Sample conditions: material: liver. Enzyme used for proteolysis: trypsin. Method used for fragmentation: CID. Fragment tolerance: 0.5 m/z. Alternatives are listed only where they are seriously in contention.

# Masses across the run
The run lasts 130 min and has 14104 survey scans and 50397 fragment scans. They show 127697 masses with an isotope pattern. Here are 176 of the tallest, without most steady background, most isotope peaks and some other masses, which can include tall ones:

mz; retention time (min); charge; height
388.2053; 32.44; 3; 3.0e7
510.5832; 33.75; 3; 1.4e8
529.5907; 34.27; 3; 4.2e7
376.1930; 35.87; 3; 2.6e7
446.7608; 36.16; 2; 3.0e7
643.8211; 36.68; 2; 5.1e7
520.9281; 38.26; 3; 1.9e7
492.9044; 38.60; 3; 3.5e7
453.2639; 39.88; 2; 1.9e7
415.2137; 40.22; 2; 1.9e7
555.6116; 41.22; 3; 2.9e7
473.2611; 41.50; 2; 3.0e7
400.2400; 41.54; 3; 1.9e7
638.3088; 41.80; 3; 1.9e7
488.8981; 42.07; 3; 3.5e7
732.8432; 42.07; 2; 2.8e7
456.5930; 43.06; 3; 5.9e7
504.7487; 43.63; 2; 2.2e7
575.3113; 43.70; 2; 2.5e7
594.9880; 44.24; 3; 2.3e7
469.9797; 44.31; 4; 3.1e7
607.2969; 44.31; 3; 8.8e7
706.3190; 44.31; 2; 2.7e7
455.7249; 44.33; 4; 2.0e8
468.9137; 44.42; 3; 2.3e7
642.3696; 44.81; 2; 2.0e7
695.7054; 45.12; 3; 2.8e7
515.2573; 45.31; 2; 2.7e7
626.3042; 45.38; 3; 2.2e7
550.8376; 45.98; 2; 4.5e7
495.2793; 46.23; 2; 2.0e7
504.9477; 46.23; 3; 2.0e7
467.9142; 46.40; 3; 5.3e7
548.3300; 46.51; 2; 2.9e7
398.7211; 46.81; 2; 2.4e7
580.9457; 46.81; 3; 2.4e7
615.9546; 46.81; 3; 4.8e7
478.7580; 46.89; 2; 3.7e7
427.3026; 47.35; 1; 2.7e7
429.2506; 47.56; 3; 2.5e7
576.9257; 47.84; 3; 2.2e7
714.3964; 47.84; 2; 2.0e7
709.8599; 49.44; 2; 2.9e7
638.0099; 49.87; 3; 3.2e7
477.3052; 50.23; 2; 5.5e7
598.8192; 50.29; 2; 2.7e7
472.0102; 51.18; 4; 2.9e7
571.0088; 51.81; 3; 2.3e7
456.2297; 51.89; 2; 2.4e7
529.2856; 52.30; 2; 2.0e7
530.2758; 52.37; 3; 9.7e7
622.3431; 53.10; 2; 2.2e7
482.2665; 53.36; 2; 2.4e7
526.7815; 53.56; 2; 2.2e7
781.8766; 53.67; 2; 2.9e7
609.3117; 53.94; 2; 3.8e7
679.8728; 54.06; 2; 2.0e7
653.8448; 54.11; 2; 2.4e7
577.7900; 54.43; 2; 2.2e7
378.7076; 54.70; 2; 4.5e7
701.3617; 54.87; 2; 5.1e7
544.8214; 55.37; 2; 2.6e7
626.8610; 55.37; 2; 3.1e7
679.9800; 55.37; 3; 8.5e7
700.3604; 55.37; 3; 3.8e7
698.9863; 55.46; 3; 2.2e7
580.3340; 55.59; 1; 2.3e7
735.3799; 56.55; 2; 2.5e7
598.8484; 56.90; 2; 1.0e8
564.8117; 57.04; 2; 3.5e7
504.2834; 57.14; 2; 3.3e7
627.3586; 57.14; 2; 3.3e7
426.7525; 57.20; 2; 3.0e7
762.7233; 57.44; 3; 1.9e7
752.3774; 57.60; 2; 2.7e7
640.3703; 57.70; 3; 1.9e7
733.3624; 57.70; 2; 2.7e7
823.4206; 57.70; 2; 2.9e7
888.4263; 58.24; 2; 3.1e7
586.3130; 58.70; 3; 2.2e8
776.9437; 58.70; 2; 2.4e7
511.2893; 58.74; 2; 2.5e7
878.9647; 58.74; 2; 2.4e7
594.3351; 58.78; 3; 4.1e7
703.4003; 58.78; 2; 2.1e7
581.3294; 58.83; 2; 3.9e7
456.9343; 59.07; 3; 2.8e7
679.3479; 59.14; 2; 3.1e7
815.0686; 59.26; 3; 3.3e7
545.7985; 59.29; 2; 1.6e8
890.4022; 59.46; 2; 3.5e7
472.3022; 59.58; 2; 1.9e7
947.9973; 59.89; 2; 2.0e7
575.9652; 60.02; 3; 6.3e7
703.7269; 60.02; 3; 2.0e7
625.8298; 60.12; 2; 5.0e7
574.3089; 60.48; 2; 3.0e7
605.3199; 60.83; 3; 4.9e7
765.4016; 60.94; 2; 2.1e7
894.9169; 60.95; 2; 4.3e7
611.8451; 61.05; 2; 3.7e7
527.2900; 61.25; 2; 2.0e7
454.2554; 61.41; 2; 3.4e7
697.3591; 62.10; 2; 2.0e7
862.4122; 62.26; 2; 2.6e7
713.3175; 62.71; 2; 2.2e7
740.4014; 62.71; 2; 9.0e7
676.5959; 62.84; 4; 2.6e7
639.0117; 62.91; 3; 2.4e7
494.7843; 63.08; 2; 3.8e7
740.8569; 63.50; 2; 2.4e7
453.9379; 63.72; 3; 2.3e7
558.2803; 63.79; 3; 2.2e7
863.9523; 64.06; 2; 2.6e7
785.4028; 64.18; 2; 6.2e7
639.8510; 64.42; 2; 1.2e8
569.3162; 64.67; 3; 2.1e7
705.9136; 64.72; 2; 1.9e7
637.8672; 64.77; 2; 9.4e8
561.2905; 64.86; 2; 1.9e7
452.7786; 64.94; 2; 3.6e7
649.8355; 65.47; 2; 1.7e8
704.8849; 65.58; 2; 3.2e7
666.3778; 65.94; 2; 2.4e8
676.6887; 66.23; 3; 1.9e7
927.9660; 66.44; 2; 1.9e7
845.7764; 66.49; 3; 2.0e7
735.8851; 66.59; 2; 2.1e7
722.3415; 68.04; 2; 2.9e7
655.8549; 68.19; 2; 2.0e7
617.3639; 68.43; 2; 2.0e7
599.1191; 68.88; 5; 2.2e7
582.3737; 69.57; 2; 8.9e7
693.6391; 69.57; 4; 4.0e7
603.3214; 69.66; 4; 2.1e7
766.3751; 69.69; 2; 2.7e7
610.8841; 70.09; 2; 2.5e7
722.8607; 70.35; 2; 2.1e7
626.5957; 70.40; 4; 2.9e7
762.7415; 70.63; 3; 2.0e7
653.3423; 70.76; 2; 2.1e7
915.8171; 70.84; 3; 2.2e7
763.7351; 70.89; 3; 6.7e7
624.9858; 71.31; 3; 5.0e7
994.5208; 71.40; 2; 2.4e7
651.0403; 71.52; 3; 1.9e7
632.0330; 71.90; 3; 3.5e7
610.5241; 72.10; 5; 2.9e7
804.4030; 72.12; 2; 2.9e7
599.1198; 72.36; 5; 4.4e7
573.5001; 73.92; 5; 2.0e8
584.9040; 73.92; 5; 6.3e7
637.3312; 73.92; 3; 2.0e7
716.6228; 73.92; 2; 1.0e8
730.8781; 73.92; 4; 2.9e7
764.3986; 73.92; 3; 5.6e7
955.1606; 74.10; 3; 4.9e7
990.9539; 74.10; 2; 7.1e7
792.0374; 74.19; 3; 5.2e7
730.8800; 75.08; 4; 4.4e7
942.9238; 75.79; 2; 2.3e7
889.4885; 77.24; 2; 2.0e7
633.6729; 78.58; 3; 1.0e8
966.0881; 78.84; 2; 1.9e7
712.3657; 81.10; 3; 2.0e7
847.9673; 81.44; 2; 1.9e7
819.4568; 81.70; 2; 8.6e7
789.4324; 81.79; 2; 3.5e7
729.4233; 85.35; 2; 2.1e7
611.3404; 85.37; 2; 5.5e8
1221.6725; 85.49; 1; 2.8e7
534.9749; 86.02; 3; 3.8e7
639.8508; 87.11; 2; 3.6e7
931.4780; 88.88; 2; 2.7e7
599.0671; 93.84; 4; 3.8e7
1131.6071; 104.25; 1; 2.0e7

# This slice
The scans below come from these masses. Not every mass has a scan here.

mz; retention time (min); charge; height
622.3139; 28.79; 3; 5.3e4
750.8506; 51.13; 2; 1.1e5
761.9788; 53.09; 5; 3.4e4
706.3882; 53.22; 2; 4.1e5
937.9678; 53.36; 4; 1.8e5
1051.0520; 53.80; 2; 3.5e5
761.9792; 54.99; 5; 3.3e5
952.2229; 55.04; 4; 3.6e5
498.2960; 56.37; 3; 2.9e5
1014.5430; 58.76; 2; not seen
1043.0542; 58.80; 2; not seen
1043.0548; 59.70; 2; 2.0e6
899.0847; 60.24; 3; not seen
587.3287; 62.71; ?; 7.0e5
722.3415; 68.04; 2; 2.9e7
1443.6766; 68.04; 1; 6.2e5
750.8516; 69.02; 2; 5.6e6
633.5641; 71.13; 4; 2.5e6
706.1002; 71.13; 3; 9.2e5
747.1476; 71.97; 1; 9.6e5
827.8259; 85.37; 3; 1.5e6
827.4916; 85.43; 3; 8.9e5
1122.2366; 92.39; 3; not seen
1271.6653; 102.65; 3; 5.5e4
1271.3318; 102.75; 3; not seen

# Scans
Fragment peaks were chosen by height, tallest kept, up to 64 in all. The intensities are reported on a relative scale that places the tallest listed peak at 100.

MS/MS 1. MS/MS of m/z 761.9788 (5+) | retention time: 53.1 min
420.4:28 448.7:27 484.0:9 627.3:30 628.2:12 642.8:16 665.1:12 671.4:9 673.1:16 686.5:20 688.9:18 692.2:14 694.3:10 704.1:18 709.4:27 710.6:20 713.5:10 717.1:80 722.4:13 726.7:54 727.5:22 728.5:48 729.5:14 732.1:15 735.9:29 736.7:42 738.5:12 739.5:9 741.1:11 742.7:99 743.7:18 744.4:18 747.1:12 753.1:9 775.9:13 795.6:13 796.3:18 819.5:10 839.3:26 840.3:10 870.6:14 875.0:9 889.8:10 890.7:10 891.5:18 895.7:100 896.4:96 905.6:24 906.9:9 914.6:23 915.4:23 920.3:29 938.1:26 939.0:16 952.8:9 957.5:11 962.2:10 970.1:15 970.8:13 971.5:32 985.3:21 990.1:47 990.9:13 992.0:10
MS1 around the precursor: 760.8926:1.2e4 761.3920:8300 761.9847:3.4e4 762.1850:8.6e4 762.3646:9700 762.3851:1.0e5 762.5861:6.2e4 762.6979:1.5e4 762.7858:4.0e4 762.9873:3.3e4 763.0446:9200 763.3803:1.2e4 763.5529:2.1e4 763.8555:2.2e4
Shortlist: no peptide assigned

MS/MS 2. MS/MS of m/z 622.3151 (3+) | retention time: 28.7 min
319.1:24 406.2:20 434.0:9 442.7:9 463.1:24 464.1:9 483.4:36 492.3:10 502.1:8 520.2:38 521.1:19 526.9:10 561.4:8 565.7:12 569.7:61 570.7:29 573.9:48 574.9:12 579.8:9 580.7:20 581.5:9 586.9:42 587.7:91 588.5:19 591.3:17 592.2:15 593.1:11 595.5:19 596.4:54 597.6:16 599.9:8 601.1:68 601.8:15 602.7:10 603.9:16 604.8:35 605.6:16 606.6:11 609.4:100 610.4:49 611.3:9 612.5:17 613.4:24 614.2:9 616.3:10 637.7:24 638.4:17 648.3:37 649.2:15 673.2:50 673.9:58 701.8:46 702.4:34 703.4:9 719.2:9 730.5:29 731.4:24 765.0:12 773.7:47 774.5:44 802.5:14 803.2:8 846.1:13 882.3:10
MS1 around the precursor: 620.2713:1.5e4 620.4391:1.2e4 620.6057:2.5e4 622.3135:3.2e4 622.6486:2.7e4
Shortlist:
1. (cam)-VRPASSAASVYAGAGGSGSR, 0.70
Annotated peaks: y3 = 319.1, y4 = 406.2, y5 = 463.1, y6 = 520.2, y7 = 591.3, y8 = 648.3, y9 = 719.2, y10 = 882.3, b9²⁺ = 442.7, b10²⁺ = 492.3, b11²⁺ = 573.9, b12²⁺ = 609.4, b13²⁺ = 637.7, b14²⁺ = 673.2, b15²⁺ = 701.8, b16²⁺ = 730.5, b17²⁺ = 773.7, b18²⁺ = 802.5, y6-H2O = 502.1, b19²⁺ or y19-H2O²⁺ = 846.1, y5 iso1 = 464.1

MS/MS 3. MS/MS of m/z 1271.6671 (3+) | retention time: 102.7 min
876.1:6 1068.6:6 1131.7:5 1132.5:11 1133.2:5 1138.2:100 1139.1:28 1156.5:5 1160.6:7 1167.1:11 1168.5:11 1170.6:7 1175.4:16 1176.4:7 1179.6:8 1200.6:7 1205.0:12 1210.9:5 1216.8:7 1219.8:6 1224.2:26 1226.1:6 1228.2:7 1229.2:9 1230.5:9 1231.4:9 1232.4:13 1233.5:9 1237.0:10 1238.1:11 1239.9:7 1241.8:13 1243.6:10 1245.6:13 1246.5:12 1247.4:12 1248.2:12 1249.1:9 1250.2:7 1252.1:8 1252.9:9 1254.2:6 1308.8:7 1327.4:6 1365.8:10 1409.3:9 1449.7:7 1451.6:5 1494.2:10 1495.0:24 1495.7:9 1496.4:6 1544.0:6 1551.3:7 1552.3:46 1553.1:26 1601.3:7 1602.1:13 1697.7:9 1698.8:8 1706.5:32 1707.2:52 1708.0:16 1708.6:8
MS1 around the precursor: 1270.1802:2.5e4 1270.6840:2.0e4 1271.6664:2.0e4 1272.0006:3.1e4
Shortlist:
1. EASIPIVN(deam)GLSDLYHPIQILADYLTLQEHYGSLK via the M+1 peak, 0.45
2. EASIPIVNGLSDLYHPIQ(deam)ILADYLTLQEHYGSLK via the M+1 peak, 0.20
Annotated peaks, taking the likeliest candidate: y12 = 1451.6, y15²⁺ = 876.1, y21²⁺ = 1252.1, y23²⁺ = 1365.8, y24²⁺ = 1409.3, y26²⁺ = 1494.2, y28²⁺ = 1601.3, y30²⁺ = 1706.5, y30³⁺ = 1138.2, y32³⁺ = 1205.0, b12-H2O = 1179.6

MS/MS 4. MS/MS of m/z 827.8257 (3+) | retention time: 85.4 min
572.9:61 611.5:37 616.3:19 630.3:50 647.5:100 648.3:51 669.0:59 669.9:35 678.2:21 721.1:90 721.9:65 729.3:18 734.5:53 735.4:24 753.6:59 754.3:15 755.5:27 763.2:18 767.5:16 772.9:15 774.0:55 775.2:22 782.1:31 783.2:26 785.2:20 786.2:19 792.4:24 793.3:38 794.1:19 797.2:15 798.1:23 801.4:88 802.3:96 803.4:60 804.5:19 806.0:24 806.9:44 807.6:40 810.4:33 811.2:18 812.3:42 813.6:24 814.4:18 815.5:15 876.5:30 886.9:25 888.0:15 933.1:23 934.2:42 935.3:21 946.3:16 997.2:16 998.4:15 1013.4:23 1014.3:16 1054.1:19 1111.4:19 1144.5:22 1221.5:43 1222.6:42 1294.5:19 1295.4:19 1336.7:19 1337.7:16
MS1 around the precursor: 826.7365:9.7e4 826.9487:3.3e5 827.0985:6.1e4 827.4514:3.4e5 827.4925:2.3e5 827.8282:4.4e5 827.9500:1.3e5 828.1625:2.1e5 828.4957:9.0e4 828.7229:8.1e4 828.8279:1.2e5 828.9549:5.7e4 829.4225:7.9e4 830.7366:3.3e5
Shortlist:
1. TGGRLPPGPTPLPIIGNILQLDLK via the M+1 peak, 0.90
Annotated peaks: y5 = 616.3, y6 = 729.3, y12²⁺ = 669.0, y14²⁺ = 774.0, b12 = 1144.5, b12²⁺ = 572.9, b14²⁺ = 678.2, b15²⁺ = 734.5, b16²⁺ = 763.2, b18²⁺ = 876.5, b19²⁺ = 933.1, b20²⁺ = 997.2, b21²⁺ = 1054.1, b22²⁺ = 1111.4, y12 or b14-H2O = 1336.7

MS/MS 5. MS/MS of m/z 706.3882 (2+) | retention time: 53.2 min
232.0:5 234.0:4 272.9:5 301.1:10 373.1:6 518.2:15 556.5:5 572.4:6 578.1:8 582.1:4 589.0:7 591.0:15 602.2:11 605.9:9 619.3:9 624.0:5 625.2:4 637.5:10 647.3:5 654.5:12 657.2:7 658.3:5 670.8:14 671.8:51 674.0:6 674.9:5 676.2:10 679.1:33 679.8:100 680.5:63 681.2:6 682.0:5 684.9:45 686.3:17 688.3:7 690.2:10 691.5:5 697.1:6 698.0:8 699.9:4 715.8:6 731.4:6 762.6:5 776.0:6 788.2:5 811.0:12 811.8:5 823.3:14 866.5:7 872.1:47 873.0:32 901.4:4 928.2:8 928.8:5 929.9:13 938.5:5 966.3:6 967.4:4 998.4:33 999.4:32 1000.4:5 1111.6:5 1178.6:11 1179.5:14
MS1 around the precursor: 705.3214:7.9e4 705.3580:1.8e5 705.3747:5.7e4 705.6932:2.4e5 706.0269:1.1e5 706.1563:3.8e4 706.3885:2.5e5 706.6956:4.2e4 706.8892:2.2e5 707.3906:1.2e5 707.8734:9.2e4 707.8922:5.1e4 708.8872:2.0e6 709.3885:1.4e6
Shortlist:
1. (cam)-SGVLPWLRPDSK, 0.30
Annotated peaks: y2 = 234.0, y5 = 602.2, y7 = 901.4, y8 = 998.4, y9 = 1111.6, y9²⁺ = 556.5, y10²⁺ = 605.9, b3 = 301.1, b8 = 966.3, b10 = 1178.6, a8 = 938.5, b8 iso1 = 967.4

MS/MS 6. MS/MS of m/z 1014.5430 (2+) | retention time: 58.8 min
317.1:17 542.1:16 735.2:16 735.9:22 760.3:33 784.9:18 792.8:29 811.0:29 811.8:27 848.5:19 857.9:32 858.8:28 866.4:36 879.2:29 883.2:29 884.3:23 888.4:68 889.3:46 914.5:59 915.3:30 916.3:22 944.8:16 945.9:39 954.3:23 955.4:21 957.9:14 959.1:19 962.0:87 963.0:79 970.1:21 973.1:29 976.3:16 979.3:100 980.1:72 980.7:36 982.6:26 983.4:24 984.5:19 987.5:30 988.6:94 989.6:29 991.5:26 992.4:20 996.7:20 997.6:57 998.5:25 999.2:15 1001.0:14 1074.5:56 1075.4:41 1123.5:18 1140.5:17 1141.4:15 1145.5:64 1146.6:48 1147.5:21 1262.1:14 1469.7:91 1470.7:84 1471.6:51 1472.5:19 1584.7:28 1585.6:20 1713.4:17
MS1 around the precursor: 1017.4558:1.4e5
Shortlist:
1. TVLMNPNIASVQTNEVGLK, 0.99
Annotated peaks: y3 = 317.1, y7 = 760.3, y8 = 888.4, y9 = 987.5, y10 = 1074.5, y11 = 1145.5, y14 = 1469.7, y14²⁺ = 735.2, y16²⁺ = 857.9, y17²⁺ = 914.5, b8 = 883.2, b9 = 954.3, b11 = 1140.5, b5-NH3 = 542.1, b8-NH3 = 866.4, b11-NH3 = 1123.5, a15 = 1584.7, y8 iso1 = 889.3, y10 iso1 = 1075.4, b11 iso1 = 1141.4, y11 iso1 = 1146.6, y14 iso1 = 1470.7

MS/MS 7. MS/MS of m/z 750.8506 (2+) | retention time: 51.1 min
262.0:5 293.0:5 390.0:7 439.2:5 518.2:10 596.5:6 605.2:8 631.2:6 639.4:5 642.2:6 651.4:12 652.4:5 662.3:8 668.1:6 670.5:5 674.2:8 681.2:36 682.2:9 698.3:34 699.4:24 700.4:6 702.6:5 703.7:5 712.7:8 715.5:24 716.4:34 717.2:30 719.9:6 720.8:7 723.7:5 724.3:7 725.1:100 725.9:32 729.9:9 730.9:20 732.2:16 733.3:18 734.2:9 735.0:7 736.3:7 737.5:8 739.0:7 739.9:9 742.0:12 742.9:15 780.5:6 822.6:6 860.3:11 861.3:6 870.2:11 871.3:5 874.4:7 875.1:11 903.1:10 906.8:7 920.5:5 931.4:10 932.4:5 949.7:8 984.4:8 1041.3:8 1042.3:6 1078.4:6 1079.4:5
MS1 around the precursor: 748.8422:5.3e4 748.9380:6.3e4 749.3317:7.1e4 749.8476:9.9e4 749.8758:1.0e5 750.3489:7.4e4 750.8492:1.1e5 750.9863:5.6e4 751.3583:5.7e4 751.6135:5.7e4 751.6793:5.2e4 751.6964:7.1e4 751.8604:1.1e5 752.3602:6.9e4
Shortlist:
1. (cam)-AAFIDNMNQYTR, 0.30
Annotated peaks: y3 = 439.2, y5 = 681.2, y8 = 1041.3, y10²⁺ = 651.4, parent-H2O²⁺ = 742.0, y5 iso1 = 682.2, y8 iso1 = 1042.3

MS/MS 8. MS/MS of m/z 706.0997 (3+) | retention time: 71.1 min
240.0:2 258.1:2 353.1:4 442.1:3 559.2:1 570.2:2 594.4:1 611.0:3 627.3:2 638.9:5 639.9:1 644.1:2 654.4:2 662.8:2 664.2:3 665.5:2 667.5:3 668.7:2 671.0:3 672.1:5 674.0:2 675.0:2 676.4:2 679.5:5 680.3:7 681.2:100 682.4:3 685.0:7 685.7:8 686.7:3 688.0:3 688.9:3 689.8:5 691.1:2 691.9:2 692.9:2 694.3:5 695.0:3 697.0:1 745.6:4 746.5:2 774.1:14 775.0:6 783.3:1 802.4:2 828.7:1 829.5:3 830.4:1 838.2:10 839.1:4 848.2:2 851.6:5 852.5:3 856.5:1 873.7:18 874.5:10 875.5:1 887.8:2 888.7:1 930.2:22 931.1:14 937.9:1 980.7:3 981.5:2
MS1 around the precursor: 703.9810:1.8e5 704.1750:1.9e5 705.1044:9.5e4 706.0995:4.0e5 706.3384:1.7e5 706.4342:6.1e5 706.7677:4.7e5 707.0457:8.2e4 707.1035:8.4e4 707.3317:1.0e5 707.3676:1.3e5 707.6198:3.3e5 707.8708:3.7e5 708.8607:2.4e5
Shortlist:
1. (cam)-VTIAQGGVLPNIQAVLLPKK, 0.35
Annotated peaks: y14²⁺ = 745.6, y15²⁺ = 774.1, y16²⁺ = 838.2, y17²⁺ = 873.7, y18²⁺ = 930.2, y19²⁺ = 980.7, y6-H2O = 679.5

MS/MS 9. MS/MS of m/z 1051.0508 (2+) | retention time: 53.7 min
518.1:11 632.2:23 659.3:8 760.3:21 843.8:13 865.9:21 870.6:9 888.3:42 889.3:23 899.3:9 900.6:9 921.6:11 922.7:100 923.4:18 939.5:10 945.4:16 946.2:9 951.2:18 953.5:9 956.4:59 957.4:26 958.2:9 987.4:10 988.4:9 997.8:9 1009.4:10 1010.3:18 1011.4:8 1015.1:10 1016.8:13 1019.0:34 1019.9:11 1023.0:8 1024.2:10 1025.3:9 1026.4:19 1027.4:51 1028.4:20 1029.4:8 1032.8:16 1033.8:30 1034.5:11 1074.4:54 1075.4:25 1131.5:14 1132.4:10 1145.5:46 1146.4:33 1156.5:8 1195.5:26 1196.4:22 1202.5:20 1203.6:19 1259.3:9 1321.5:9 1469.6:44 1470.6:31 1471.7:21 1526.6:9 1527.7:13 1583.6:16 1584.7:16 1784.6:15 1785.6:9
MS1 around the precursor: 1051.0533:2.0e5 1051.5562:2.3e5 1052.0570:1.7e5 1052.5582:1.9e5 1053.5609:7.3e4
Compared with scan 6, this peptide measures about 73.02 Da heavier. Recurring here: that scan's y7, y8, y9, y10, y11 and y14. Moved by the same mass: that scan's b8 to 956.4, b9 to 1027.4.
Shortlist:
1. (cam)-TVLM(ox)NPNIASVQTNEVGLK, 0.70
Annotated peaks: y6 = 659.3, y7 = 760.3, y8 = 888.3, y9 = 987.4, y10 = 1074.4, y11 = 1145.5, y14 = 1469.6, y15 = 1583.6, y16²⁺ = 865.9, y17²⁺ = 922.7, b4 = 518.1, b5 = 632.2, b8 = 956.4, b9 = 1027.4, b16 = 1784.6, b8-NH3 = 939.5, b9-H2O = 1009.4, b9-NH3 = 1010.3, b11-H2O = 1195.5, y8 iso1 = 889.3, b8 iso1 = 957.4, b9-NH3 iso1 = 1011.4, b9 iso1 = 1028.4, y10 iso1 = 1075.4, y11 iso1 = 1146.4, y14 iso1 = 1470.6, y15 iso1 = 1584.7, b16 iso1 = 1785.6

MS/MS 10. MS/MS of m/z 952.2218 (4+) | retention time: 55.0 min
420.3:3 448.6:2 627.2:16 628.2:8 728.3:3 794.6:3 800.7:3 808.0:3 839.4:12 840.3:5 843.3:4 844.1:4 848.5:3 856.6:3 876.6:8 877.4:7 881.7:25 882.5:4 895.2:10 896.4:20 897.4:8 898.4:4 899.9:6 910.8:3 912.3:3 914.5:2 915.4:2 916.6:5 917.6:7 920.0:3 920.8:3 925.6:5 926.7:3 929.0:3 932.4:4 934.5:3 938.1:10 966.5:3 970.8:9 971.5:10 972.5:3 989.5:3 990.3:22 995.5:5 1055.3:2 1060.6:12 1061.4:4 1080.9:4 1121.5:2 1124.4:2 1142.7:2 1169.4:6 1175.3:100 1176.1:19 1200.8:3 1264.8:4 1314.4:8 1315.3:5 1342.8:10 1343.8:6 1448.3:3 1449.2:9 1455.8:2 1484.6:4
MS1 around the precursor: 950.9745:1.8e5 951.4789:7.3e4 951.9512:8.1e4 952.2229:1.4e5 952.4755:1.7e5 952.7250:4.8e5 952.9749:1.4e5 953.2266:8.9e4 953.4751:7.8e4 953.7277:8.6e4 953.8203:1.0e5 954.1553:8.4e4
Shortlist: no confident match

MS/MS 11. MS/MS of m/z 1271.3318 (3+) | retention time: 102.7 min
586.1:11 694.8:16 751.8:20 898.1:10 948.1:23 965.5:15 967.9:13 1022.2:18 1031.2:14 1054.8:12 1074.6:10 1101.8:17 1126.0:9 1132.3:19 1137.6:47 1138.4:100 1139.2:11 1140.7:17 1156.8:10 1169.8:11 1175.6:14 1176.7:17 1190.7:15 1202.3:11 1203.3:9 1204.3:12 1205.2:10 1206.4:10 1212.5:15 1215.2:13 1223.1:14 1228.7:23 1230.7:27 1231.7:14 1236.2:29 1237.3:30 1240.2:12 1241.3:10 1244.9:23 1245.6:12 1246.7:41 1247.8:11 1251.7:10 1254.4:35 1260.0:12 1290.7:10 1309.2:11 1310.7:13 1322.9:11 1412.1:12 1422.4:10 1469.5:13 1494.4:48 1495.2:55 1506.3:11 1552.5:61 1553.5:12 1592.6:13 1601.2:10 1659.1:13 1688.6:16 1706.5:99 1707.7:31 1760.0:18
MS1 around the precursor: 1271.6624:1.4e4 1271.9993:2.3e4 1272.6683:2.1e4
Shortlist:
1. EASIPIVN(deam)GLSDLYHPIQILADYLTLQEHYGSLK, 0.80
Annotated peaks: y9 = 1074.6, y10 = 1175.6, y19²⁺ = 1101.8, y21²⁺ = 1251.7, y26²⁺ = 1494.4, y28²⁺ = 1601.2, y30²⁺ = 1706.5, y33³⁺ = 1228.7, b13 = 1310.7

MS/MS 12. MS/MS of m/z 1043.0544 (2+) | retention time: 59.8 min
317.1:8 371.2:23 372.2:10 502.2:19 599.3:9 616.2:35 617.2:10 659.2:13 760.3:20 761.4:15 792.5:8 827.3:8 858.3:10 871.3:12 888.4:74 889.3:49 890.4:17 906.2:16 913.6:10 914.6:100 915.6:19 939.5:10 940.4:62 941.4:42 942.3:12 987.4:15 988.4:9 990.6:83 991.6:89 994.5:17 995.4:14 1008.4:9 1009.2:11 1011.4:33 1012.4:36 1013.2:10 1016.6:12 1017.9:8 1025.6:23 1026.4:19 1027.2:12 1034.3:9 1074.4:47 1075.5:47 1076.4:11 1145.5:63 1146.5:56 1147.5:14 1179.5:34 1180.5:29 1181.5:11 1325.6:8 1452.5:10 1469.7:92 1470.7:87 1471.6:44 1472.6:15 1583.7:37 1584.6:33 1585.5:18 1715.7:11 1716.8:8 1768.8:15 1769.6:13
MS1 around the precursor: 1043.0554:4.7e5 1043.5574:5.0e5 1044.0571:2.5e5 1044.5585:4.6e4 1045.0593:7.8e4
Against scan 6, the neutral mass is about 57.02 Da heavier. The peaks in common include scan 6's y7, y8, y9, y10, y11, y14, y16²⁺ and y17²⁺. Shifted by that mass: scan 6's b8 to 940.4, b9 to 1011.4.
Shortlist:
1. (cam)-TVLMNPNIASVQTNEVGLK, 0.70
Annotated peaks: y3 = 317.1, y6 = 659.2, y7 = 760.3, y8 = 888.4, y9 = 987.4, y10 = 1074.4, y11 = 1145.5, y14 = 1469.7, y15 = 1583.7, y15²⁺ = 792.5, y16²⁺ = 858.3, y17²⁺ = 914.6, b3 = 371.2, b4 = 502.2, b5 = 616.2, b7 = 827.3, b8 = 940.4, b9 = 1011.4, b12 = 1325.6, b16 = 1768.8, y8-NH3 = 871.3, b5-NH3 = 599.3, b9-NH3 = 994.5, b11-H2O = 1179.5, b5 iso1 = 617.2, y8 iso1 = 889.3, b8 iso1 = 941.4, y9 iso1 = 988.4, b9-NH3 iso1 = 995.4, y11 iso1 = 1146.5, y14 iso1 = 1470.7, y15 iso1 = 1584.6, b16 iso1 = 1769.6

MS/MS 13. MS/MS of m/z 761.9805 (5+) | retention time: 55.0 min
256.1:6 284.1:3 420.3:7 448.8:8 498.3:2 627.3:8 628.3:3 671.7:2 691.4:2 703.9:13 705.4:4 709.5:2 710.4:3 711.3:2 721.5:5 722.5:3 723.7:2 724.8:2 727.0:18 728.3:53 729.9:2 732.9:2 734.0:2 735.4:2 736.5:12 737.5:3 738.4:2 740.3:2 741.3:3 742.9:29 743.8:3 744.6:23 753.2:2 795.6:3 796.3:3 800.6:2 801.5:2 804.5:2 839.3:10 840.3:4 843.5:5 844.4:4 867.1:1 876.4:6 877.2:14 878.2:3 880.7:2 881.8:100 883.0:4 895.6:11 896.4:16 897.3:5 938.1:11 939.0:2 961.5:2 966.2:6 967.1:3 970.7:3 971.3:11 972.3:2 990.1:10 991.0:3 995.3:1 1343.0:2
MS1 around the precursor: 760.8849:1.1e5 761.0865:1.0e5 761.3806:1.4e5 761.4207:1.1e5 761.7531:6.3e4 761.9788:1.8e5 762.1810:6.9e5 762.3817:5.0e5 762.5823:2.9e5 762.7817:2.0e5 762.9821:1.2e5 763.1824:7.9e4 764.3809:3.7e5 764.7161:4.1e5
Shortlist: no confident match

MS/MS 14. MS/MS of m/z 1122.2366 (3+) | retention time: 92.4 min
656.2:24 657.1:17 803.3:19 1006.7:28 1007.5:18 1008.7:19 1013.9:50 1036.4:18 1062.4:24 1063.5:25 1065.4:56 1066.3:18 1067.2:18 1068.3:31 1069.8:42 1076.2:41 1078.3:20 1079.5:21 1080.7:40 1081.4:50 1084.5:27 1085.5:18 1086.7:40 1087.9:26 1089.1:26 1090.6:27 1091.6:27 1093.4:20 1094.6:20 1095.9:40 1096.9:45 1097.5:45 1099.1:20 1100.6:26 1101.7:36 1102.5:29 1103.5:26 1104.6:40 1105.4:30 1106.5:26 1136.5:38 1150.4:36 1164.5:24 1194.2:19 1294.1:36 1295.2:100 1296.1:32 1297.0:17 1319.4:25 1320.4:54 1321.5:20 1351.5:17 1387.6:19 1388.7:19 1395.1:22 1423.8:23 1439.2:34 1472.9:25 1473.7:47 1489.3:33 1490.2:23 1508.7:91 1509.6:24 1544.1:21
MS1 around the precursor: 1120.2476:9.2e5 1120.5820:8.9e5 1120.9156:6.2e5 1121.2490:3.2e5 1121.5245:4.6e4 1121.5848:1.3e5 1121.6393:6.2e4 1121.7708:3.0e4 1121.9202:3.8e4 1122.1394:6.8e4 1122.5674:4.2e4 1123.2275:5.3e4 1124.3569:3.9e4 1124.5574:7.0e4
Shortlist:
1. NHPVPILAMVNGLATAAGC(cam)QLVASC(cam)DIAVASDK via the M+1 peak, 0.80
Annotated peaks: y11 = 1136.5, b20²⁺ = 1008.7, b23²⁺ = 1150.4, b27²⁺ = 1387.6, b29²⁺ = 1472.9, y10 or b21²⁺ = 1065.4, y30²⁺ or b30²⁺ = 1508.7

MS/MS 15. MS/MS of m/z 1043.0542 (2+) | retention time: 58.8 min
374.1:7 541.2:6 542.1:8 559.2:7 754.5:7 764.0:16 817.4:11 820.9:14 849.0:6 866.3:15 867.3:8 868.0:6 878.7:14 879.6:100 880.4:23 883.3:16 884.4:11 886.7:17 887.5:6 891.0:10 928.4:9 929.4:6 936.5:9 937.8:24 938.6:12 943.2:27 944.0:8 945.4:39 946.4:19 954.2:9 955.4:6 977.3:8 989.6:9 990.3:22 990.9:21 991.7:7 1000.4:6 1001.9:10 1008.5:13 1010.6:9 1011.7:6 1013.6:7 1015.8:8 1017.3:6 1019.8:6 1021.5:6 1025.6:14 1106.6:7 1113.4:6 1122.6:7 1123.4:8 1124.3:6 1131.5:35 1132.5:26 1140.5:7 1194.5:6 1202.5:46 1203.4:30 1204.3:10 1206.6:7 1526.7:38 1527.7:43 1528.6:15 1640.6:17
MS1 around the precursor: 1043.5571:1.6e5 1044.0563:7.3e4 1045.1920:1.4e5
Shortlist:
1. TVLMNPNIASVQTNE(cam)VGLK, 0.30
2. TVLMNPNIASVQTNEVGLK(cam), 0.05
The fragments leave the site open.
Annotated peaks, taking the likeliest candidate: y7 = 817.4, y8 = 945.4, y10 = 1131.5, y11 = 1202.5, y14 = 1526.7, y14²⁺ = 764.0, y15 = 1640.6, y15²⁺ = 820.9, y16²⁺ = 886.7, y17²⁺ = 943.2, b5 = 559.2, b8 = 883.3, b11 = 1140.5, y8-NH3 = 928.4, y10-H2O = 1113.4, b5-H2O = 541.2, b5-NH3 = 542.1, b8-NH3 = 866.3, b11-H2O = 1122.6, b11-NH3 = 1123.4, b8-NH3 iso1 = 867.3, b8 iso1 = 884.4, y8-NH3 iso1 = 929.4, y8 iso1 = 946.4, b11-NH3 iso1 = 1124.3, y10 iso1 = 1132.5, y11 iso1 = 1203.4, y14 iso1 = 1527.7

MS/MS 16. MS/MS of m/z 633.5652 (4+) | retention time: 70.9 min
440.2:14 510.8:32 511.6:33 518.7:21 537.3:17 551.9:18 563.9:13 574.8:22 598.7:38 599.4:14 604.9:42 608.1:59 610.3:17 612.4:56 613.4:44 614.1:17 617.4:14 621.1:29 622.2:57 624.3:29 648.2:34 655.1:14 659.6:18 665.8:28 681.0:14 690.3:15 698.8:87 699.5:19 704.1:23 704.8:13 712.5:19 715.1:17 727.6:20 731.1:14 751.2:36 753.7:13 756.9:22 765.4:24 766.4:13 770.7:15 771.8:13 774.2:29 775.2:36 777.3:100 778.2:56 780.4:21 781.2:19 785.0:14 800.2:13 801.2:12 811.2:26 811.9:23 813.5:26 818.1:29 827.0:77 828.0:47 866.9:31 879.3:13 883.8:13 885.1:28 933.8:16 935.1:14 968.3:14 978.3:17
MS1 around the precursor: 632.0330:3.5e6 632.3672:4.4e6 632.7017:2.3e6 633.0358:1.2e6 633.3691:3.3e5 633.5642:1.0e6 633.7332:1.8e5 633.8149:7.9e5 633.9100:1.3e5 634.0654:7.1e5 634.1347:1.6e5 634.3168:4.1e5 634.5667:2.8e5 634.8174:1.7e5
Shortlist: no reliable match

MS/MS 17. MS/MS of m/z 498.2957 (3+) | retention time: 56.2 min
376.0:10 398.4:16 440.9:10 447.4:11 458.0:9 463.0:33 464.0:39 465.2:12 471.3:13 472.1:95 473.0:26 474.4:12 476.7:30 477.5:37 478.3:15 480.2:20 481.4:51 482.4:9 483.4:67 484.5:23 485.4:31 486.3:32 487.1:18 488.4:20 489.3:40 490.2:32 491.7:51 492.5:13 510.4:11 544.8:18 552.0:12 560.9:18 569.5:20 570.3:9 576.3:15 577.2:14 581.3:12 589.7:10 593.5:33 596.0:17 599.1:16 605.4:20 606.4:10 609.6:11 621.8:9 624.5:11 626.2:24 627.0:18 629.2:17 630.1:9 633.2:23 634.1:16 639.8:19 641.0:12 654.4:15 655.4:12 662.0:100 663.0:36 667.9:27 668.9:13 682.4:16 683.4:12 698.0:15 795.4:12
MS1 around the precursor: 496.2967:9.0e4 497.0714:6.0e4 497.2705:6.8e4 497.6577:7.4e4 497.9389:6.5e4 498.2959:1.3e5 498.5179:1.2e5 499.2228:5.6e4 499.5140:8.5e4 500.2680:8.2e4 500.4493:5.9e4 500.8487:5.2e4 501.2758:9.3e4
Shortlist:
1. (cam)-IGEEIVITAHILK, 0.80
Annotated peaks: y4 = 510.4, y6 = 682.4, y7 = 795.4, y7²⁺ = 398.4, y12²⁺ = 662.0, b4 = 486.3, b10²⁺ = 560.9, b9-H2O²⁺ = 483.4, y5 or b5-H2O = 581.3

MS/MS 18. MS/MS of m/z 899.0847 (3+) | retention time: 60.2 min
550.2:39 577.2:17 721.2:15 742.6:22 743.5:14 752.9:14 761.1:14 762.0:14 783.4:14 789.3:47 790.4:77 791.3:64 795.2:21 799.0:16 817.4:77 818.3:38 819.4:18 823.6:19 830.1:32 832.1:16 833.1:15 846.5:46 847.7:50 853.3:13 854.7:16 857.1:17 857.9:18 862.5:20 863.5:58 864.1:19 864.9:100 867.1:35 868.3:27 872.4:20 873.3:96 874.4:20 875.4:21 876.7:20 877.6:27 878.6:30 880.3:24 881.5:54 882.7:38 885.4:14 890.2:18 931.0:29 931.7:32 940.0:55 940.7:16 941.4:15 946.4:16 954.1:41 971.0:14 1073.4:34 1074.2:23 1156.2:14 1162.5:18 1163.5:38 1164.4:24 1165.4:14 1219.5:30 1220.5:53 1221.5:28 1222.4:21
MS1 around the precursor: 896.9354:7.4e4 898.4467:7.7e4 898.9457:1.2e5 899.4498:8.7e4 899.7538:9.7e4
Shortlist:
1. (cam)-YNSHMVPEDGTLTC(cam)SEPGIYVLR, 0.35
Annotated peaks: y4 = 550.2, y7 = 817.4, y8 = 946.4, y14²⁺ = 783.4, y17²⁺ = 954.1, b6 = 789.3, b15²⁺ = 875.4, b16²⁺ = 940.0, b19²⁺ = 1073.4, b14²⁺ or y15-H2O²⁺ = 832.1, y7 iso1 = 818.3

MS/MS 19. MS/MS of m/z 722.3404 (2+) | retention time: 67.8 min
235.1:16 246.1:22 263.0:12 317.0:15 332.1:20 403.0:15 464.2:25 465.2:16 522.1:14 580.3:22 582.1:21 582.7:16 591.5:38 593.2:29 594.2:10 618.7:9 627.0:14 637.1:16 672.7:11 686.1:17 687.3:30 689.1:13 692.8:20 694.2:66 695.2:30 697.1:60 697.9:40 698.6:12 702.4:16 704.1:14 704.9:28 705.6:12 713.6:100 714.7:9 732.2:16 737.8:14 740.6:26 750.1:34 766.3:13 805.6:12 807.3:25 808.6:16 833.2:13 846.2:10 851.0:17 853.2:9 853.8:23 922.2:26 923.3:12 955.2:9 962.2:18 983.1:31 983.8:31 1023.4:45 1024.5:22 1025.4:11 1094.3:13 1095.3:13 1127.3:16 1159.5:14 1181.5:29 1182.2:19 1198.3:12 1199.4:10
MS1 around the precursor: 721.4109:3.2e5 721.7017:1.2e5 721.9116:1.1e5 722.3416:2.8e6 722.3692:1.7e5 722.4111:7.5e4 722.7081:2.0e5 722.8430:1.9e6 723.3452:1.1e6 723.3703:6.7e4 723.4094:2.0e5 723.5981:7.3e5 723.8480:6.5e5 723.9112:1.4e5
Shortlist:
1. DFSATDLTEFAAR, 0.99
Annotated peaks: y2 = 246.1, y3 = 317.0, y4 = 464.2, y5 = 593.2, y6 = 694.2, y7 = 807.3, y8 = 922.2, y9 = 1023.4, y10 = 1094.3, y11 = 1181.5, y11²⁺ = 591.5, b2 = 263.0, b5 = 522.1, b6 = 637.1, b10 = 1127.3, b11 = 1198.3, b3-H2O = 332.1, b4-H2O = 403.0, b7-H2O = 732.2, b8-H2O = 833.2, b9-H2O = 962.2, a2 = 235.1, parent-H2O²⁺ = 713.6, y5 iso1 = 594.2, y6 iso1 = 695.2, y8 iso1 = 923.3, y9 iso1 = 1024.5, b11 iso1 = 1199.4

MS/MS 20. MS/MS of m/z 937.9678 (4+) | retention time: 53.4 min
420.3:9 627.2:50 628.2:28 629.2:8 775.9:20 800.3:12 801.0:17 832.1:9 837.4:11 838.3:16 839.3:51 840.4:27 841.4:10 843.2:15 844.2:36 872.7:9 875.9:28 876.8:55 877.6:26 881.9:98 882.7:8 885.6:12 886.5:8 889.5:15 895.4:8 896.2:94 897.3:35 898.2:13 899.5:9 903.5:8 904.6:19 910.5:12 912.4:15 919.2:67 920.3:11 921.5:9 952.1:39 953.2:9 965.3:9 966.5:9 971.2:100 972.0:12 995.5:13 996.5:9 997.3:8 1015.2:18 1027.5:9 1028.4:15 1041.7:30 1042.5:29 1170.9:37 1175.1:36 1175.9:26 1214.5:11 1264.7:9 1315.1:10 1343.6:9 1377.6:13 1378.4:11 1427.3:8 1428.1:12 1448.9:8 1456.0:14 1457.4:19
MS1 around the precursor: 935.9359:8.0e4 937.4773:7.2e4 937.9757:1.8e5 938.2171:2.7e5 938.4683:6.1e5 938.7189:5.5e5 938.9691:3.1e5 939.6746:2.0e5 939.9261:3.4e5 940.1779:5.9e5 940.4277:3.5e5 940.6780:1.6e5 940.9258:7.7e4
Shortlist:
1. ILPSVSHKPFESIDQGHVTHNWDEVGPDPNQLR, 0.90
Annotated peaks: y5 = 627.2, y7 = 839.3, y7²⁺ = 420.3, y8 = 896.2, y9 = 995.5, y15²⁺ = 889.5, y21²⁺ = 1214.5, y23³⁺ = 881.9, y31³⁺ = 1175.1, b14²⁺ = 775.9, b24²⁺ = 1377.6, b25²⁺ = 1427.3, b25³⁺ = 952.1, b26²⁺ = 1456.0, b28³⁺ = 1041.7, b23³⁺ or y23-H2O³⁺ = 875.9, y7 iso1 = 840.4, y8 iso1 = 897.3, y9 iso1 = 996.5

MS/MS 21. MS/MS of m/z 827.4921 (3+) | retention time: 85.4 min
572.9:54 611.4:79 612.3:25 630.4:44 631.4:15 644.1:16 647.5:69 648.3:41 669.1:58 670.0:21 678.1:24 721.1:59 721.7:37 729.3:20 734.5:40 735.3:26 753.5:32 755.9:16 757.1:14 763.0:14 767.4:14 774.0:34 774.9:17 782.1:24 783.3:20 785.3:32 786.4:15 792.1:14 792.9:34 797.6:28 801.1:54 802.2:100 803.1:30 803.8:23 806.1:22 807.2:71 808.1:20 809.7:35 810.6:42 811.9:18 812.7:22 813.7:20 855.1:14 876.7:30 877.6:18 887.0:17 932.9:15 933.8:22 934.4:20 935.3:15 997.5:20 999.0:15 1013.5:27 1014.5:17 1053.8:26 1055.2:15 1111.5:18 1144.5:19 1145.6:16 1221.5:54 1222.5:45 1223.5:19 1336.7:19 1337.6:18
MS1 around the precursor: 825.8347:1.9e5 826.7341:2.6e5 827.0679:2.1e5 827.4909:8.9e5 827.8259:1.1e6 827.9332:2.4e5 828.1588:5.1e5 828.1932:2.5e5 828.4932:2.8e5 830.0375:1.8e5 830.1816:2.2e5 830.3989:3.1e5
Shortlist:
1. TGGRLPPGPTPLPIIGNILQLDLK, 0.99
Annotated peaks: y6 = 729.3, y12²⁺ = 669.1, y14²⁺ = 774.0, y19²⁺ = 999.0, y20²⁺ = 1055.2, b10 = 934.4, b12 = 1144.5, b12²⁺ = 572.9, b14²⁺ = 678.1, b15²⁺ = 734.5, b16²⁺ = 763.0, b18²⁺ = 876.7, b20²⁺ = 997.5, b21²⁺ = 1053.8, b22²⁺ = 1111.5, y9 or b11-H2O = 1013.5, y12 or b14-H2O = 1336.7, b12 iso1 = 1145.6

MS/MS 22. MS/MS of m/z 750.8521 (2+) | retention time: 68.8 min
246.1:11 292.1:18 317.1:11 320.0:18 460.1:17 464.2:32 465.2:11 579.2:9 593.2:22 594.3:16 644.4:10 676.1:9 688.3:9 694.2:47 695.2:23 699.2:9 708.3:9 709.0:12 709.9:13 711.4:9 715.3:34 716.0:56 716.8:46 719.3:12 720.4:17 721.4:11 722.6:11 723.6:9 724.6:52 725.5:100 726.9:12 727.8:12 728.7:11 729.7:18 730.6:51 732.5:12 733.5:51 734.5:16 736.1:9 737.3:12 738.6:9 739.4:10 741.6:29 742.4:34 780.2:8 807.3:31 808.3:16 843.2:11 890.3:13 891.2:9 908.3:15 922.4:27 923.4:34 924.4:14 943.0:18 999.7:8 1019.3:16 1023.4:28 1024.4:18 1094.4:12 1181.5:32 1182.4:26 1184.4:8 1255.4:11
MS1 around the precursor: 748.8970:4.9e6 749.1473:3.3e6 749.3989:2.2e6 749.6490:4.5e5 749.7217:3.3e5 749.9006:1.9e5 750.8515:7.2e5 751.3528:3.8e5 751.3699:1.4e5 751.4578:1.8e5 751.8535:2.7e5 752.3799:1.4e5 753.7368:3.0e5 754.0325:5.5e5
Compared with scan 19, this peptide measures about 57.02 Da heavier. Recurring here: that scan's y2, y3, y4, y5, y8, y9, y10 and y11. Shifted by that mass: scan 19's b2 to 320.0, b5 to 579.2, b10 to 1184.4, b11 to 1255.4.
Shortlist:
1. (cam)-DFSATDLTEFAAR, 0.55
2. D(cam)FSATDLTEFAAR, 0.10
The fragments leave the site open.
Annotated peaks, taking the likeliest candidate: y2 = 246.1, y3 = 317.1, y4 = 464.2, y5 = 593.2, y8 = 922.4, y9 = 1023.4, y10 = 1094.4, y11 = 1181.5, b2 = 320.0, b5 = 579.2, b8 = 908.3, b10 = 1184.4, b11 = 1255.4, b4-H2O = 460.1, b6-H2O = 676.1, b8-H2O = 890.3, b9-H2O = 1019.3, a2 = 292.1, y6 or b6 = 694.2, y7 or b7 = 807.3, parent-H2O²⁺ = 741.6, y4 iso1 = 465.2, b8-H2O iso1 = 891.2, y9 iso1 = 1024.4, y11 iso1 = 1182.4

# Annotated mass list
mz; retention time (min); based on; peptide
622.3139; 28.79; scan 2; (cam)-VRPASSAASVYAGAGGSGSR (uncertain)
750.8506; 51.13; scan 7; (cam)-AAFIDNMNQYTR (only a guess)
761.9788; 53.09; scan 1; no label
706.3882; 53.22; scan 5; (cam)-SGVLPWLRPDSK (only a guess)
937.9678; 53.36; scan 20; ILPSVSHKPFESIDQGHVTHNWDEVGPDPNQLR
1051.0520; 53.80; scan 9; (cam)-TVLM(ox)NPNIASVQTNEVGLK (uncertain)
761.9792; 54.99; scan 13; no label
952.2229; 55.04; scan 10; no label
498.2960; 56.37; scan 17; (cam)-IGEEIVITAHILK (uncertain)
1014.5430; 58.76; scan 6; TVLMNPNIASVQTNEVGLK
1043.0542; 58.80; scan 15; TVLMNPNIASVQTNE(cam)VGLK (only a guess)
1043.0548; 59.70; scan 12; (cam)-TVLMNPNIASVQTNEVGLK (uncertain)
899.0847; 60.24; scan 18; (cam)-YNSHMVPEDGTLTC(cam)SEPGIYVLR (only a guess)
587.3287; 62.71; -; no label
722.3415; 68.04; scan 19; DFSATDLTEFAAR
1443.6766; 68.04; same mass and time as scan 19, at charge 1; DFSATDLTEFAAR
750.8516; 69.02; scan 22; (cam)-DFSATDLTEFAAR (uncertain)
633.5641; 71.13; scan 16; no label
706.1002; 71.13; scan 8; (cam)-VTIAQGGVLPNIQAVLLPKK (only a guess)
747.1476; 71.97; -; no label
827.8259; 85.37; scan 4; TGGRLPPGPTPLPIIGNILQLDLK via the M+1 peak
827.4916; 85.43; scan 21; TGGRLPPGPTPLPIIGNILQLDLK
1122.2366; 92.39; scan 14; NHPVPILAMVNGLATAAGC(cam)QLVASC(cam)DIAVASDK via the M+1 peak (uncertain)
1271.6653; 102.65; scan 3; EASIPIVN(deam)GLSDLYHPIQILADYLTLQEHYGSLK via the M+1 peak (only a guess)
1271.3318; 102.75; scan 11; EASIPIVN(deam)GLSDLYHPIQILADYLTLQEHYGSLK (uncertain)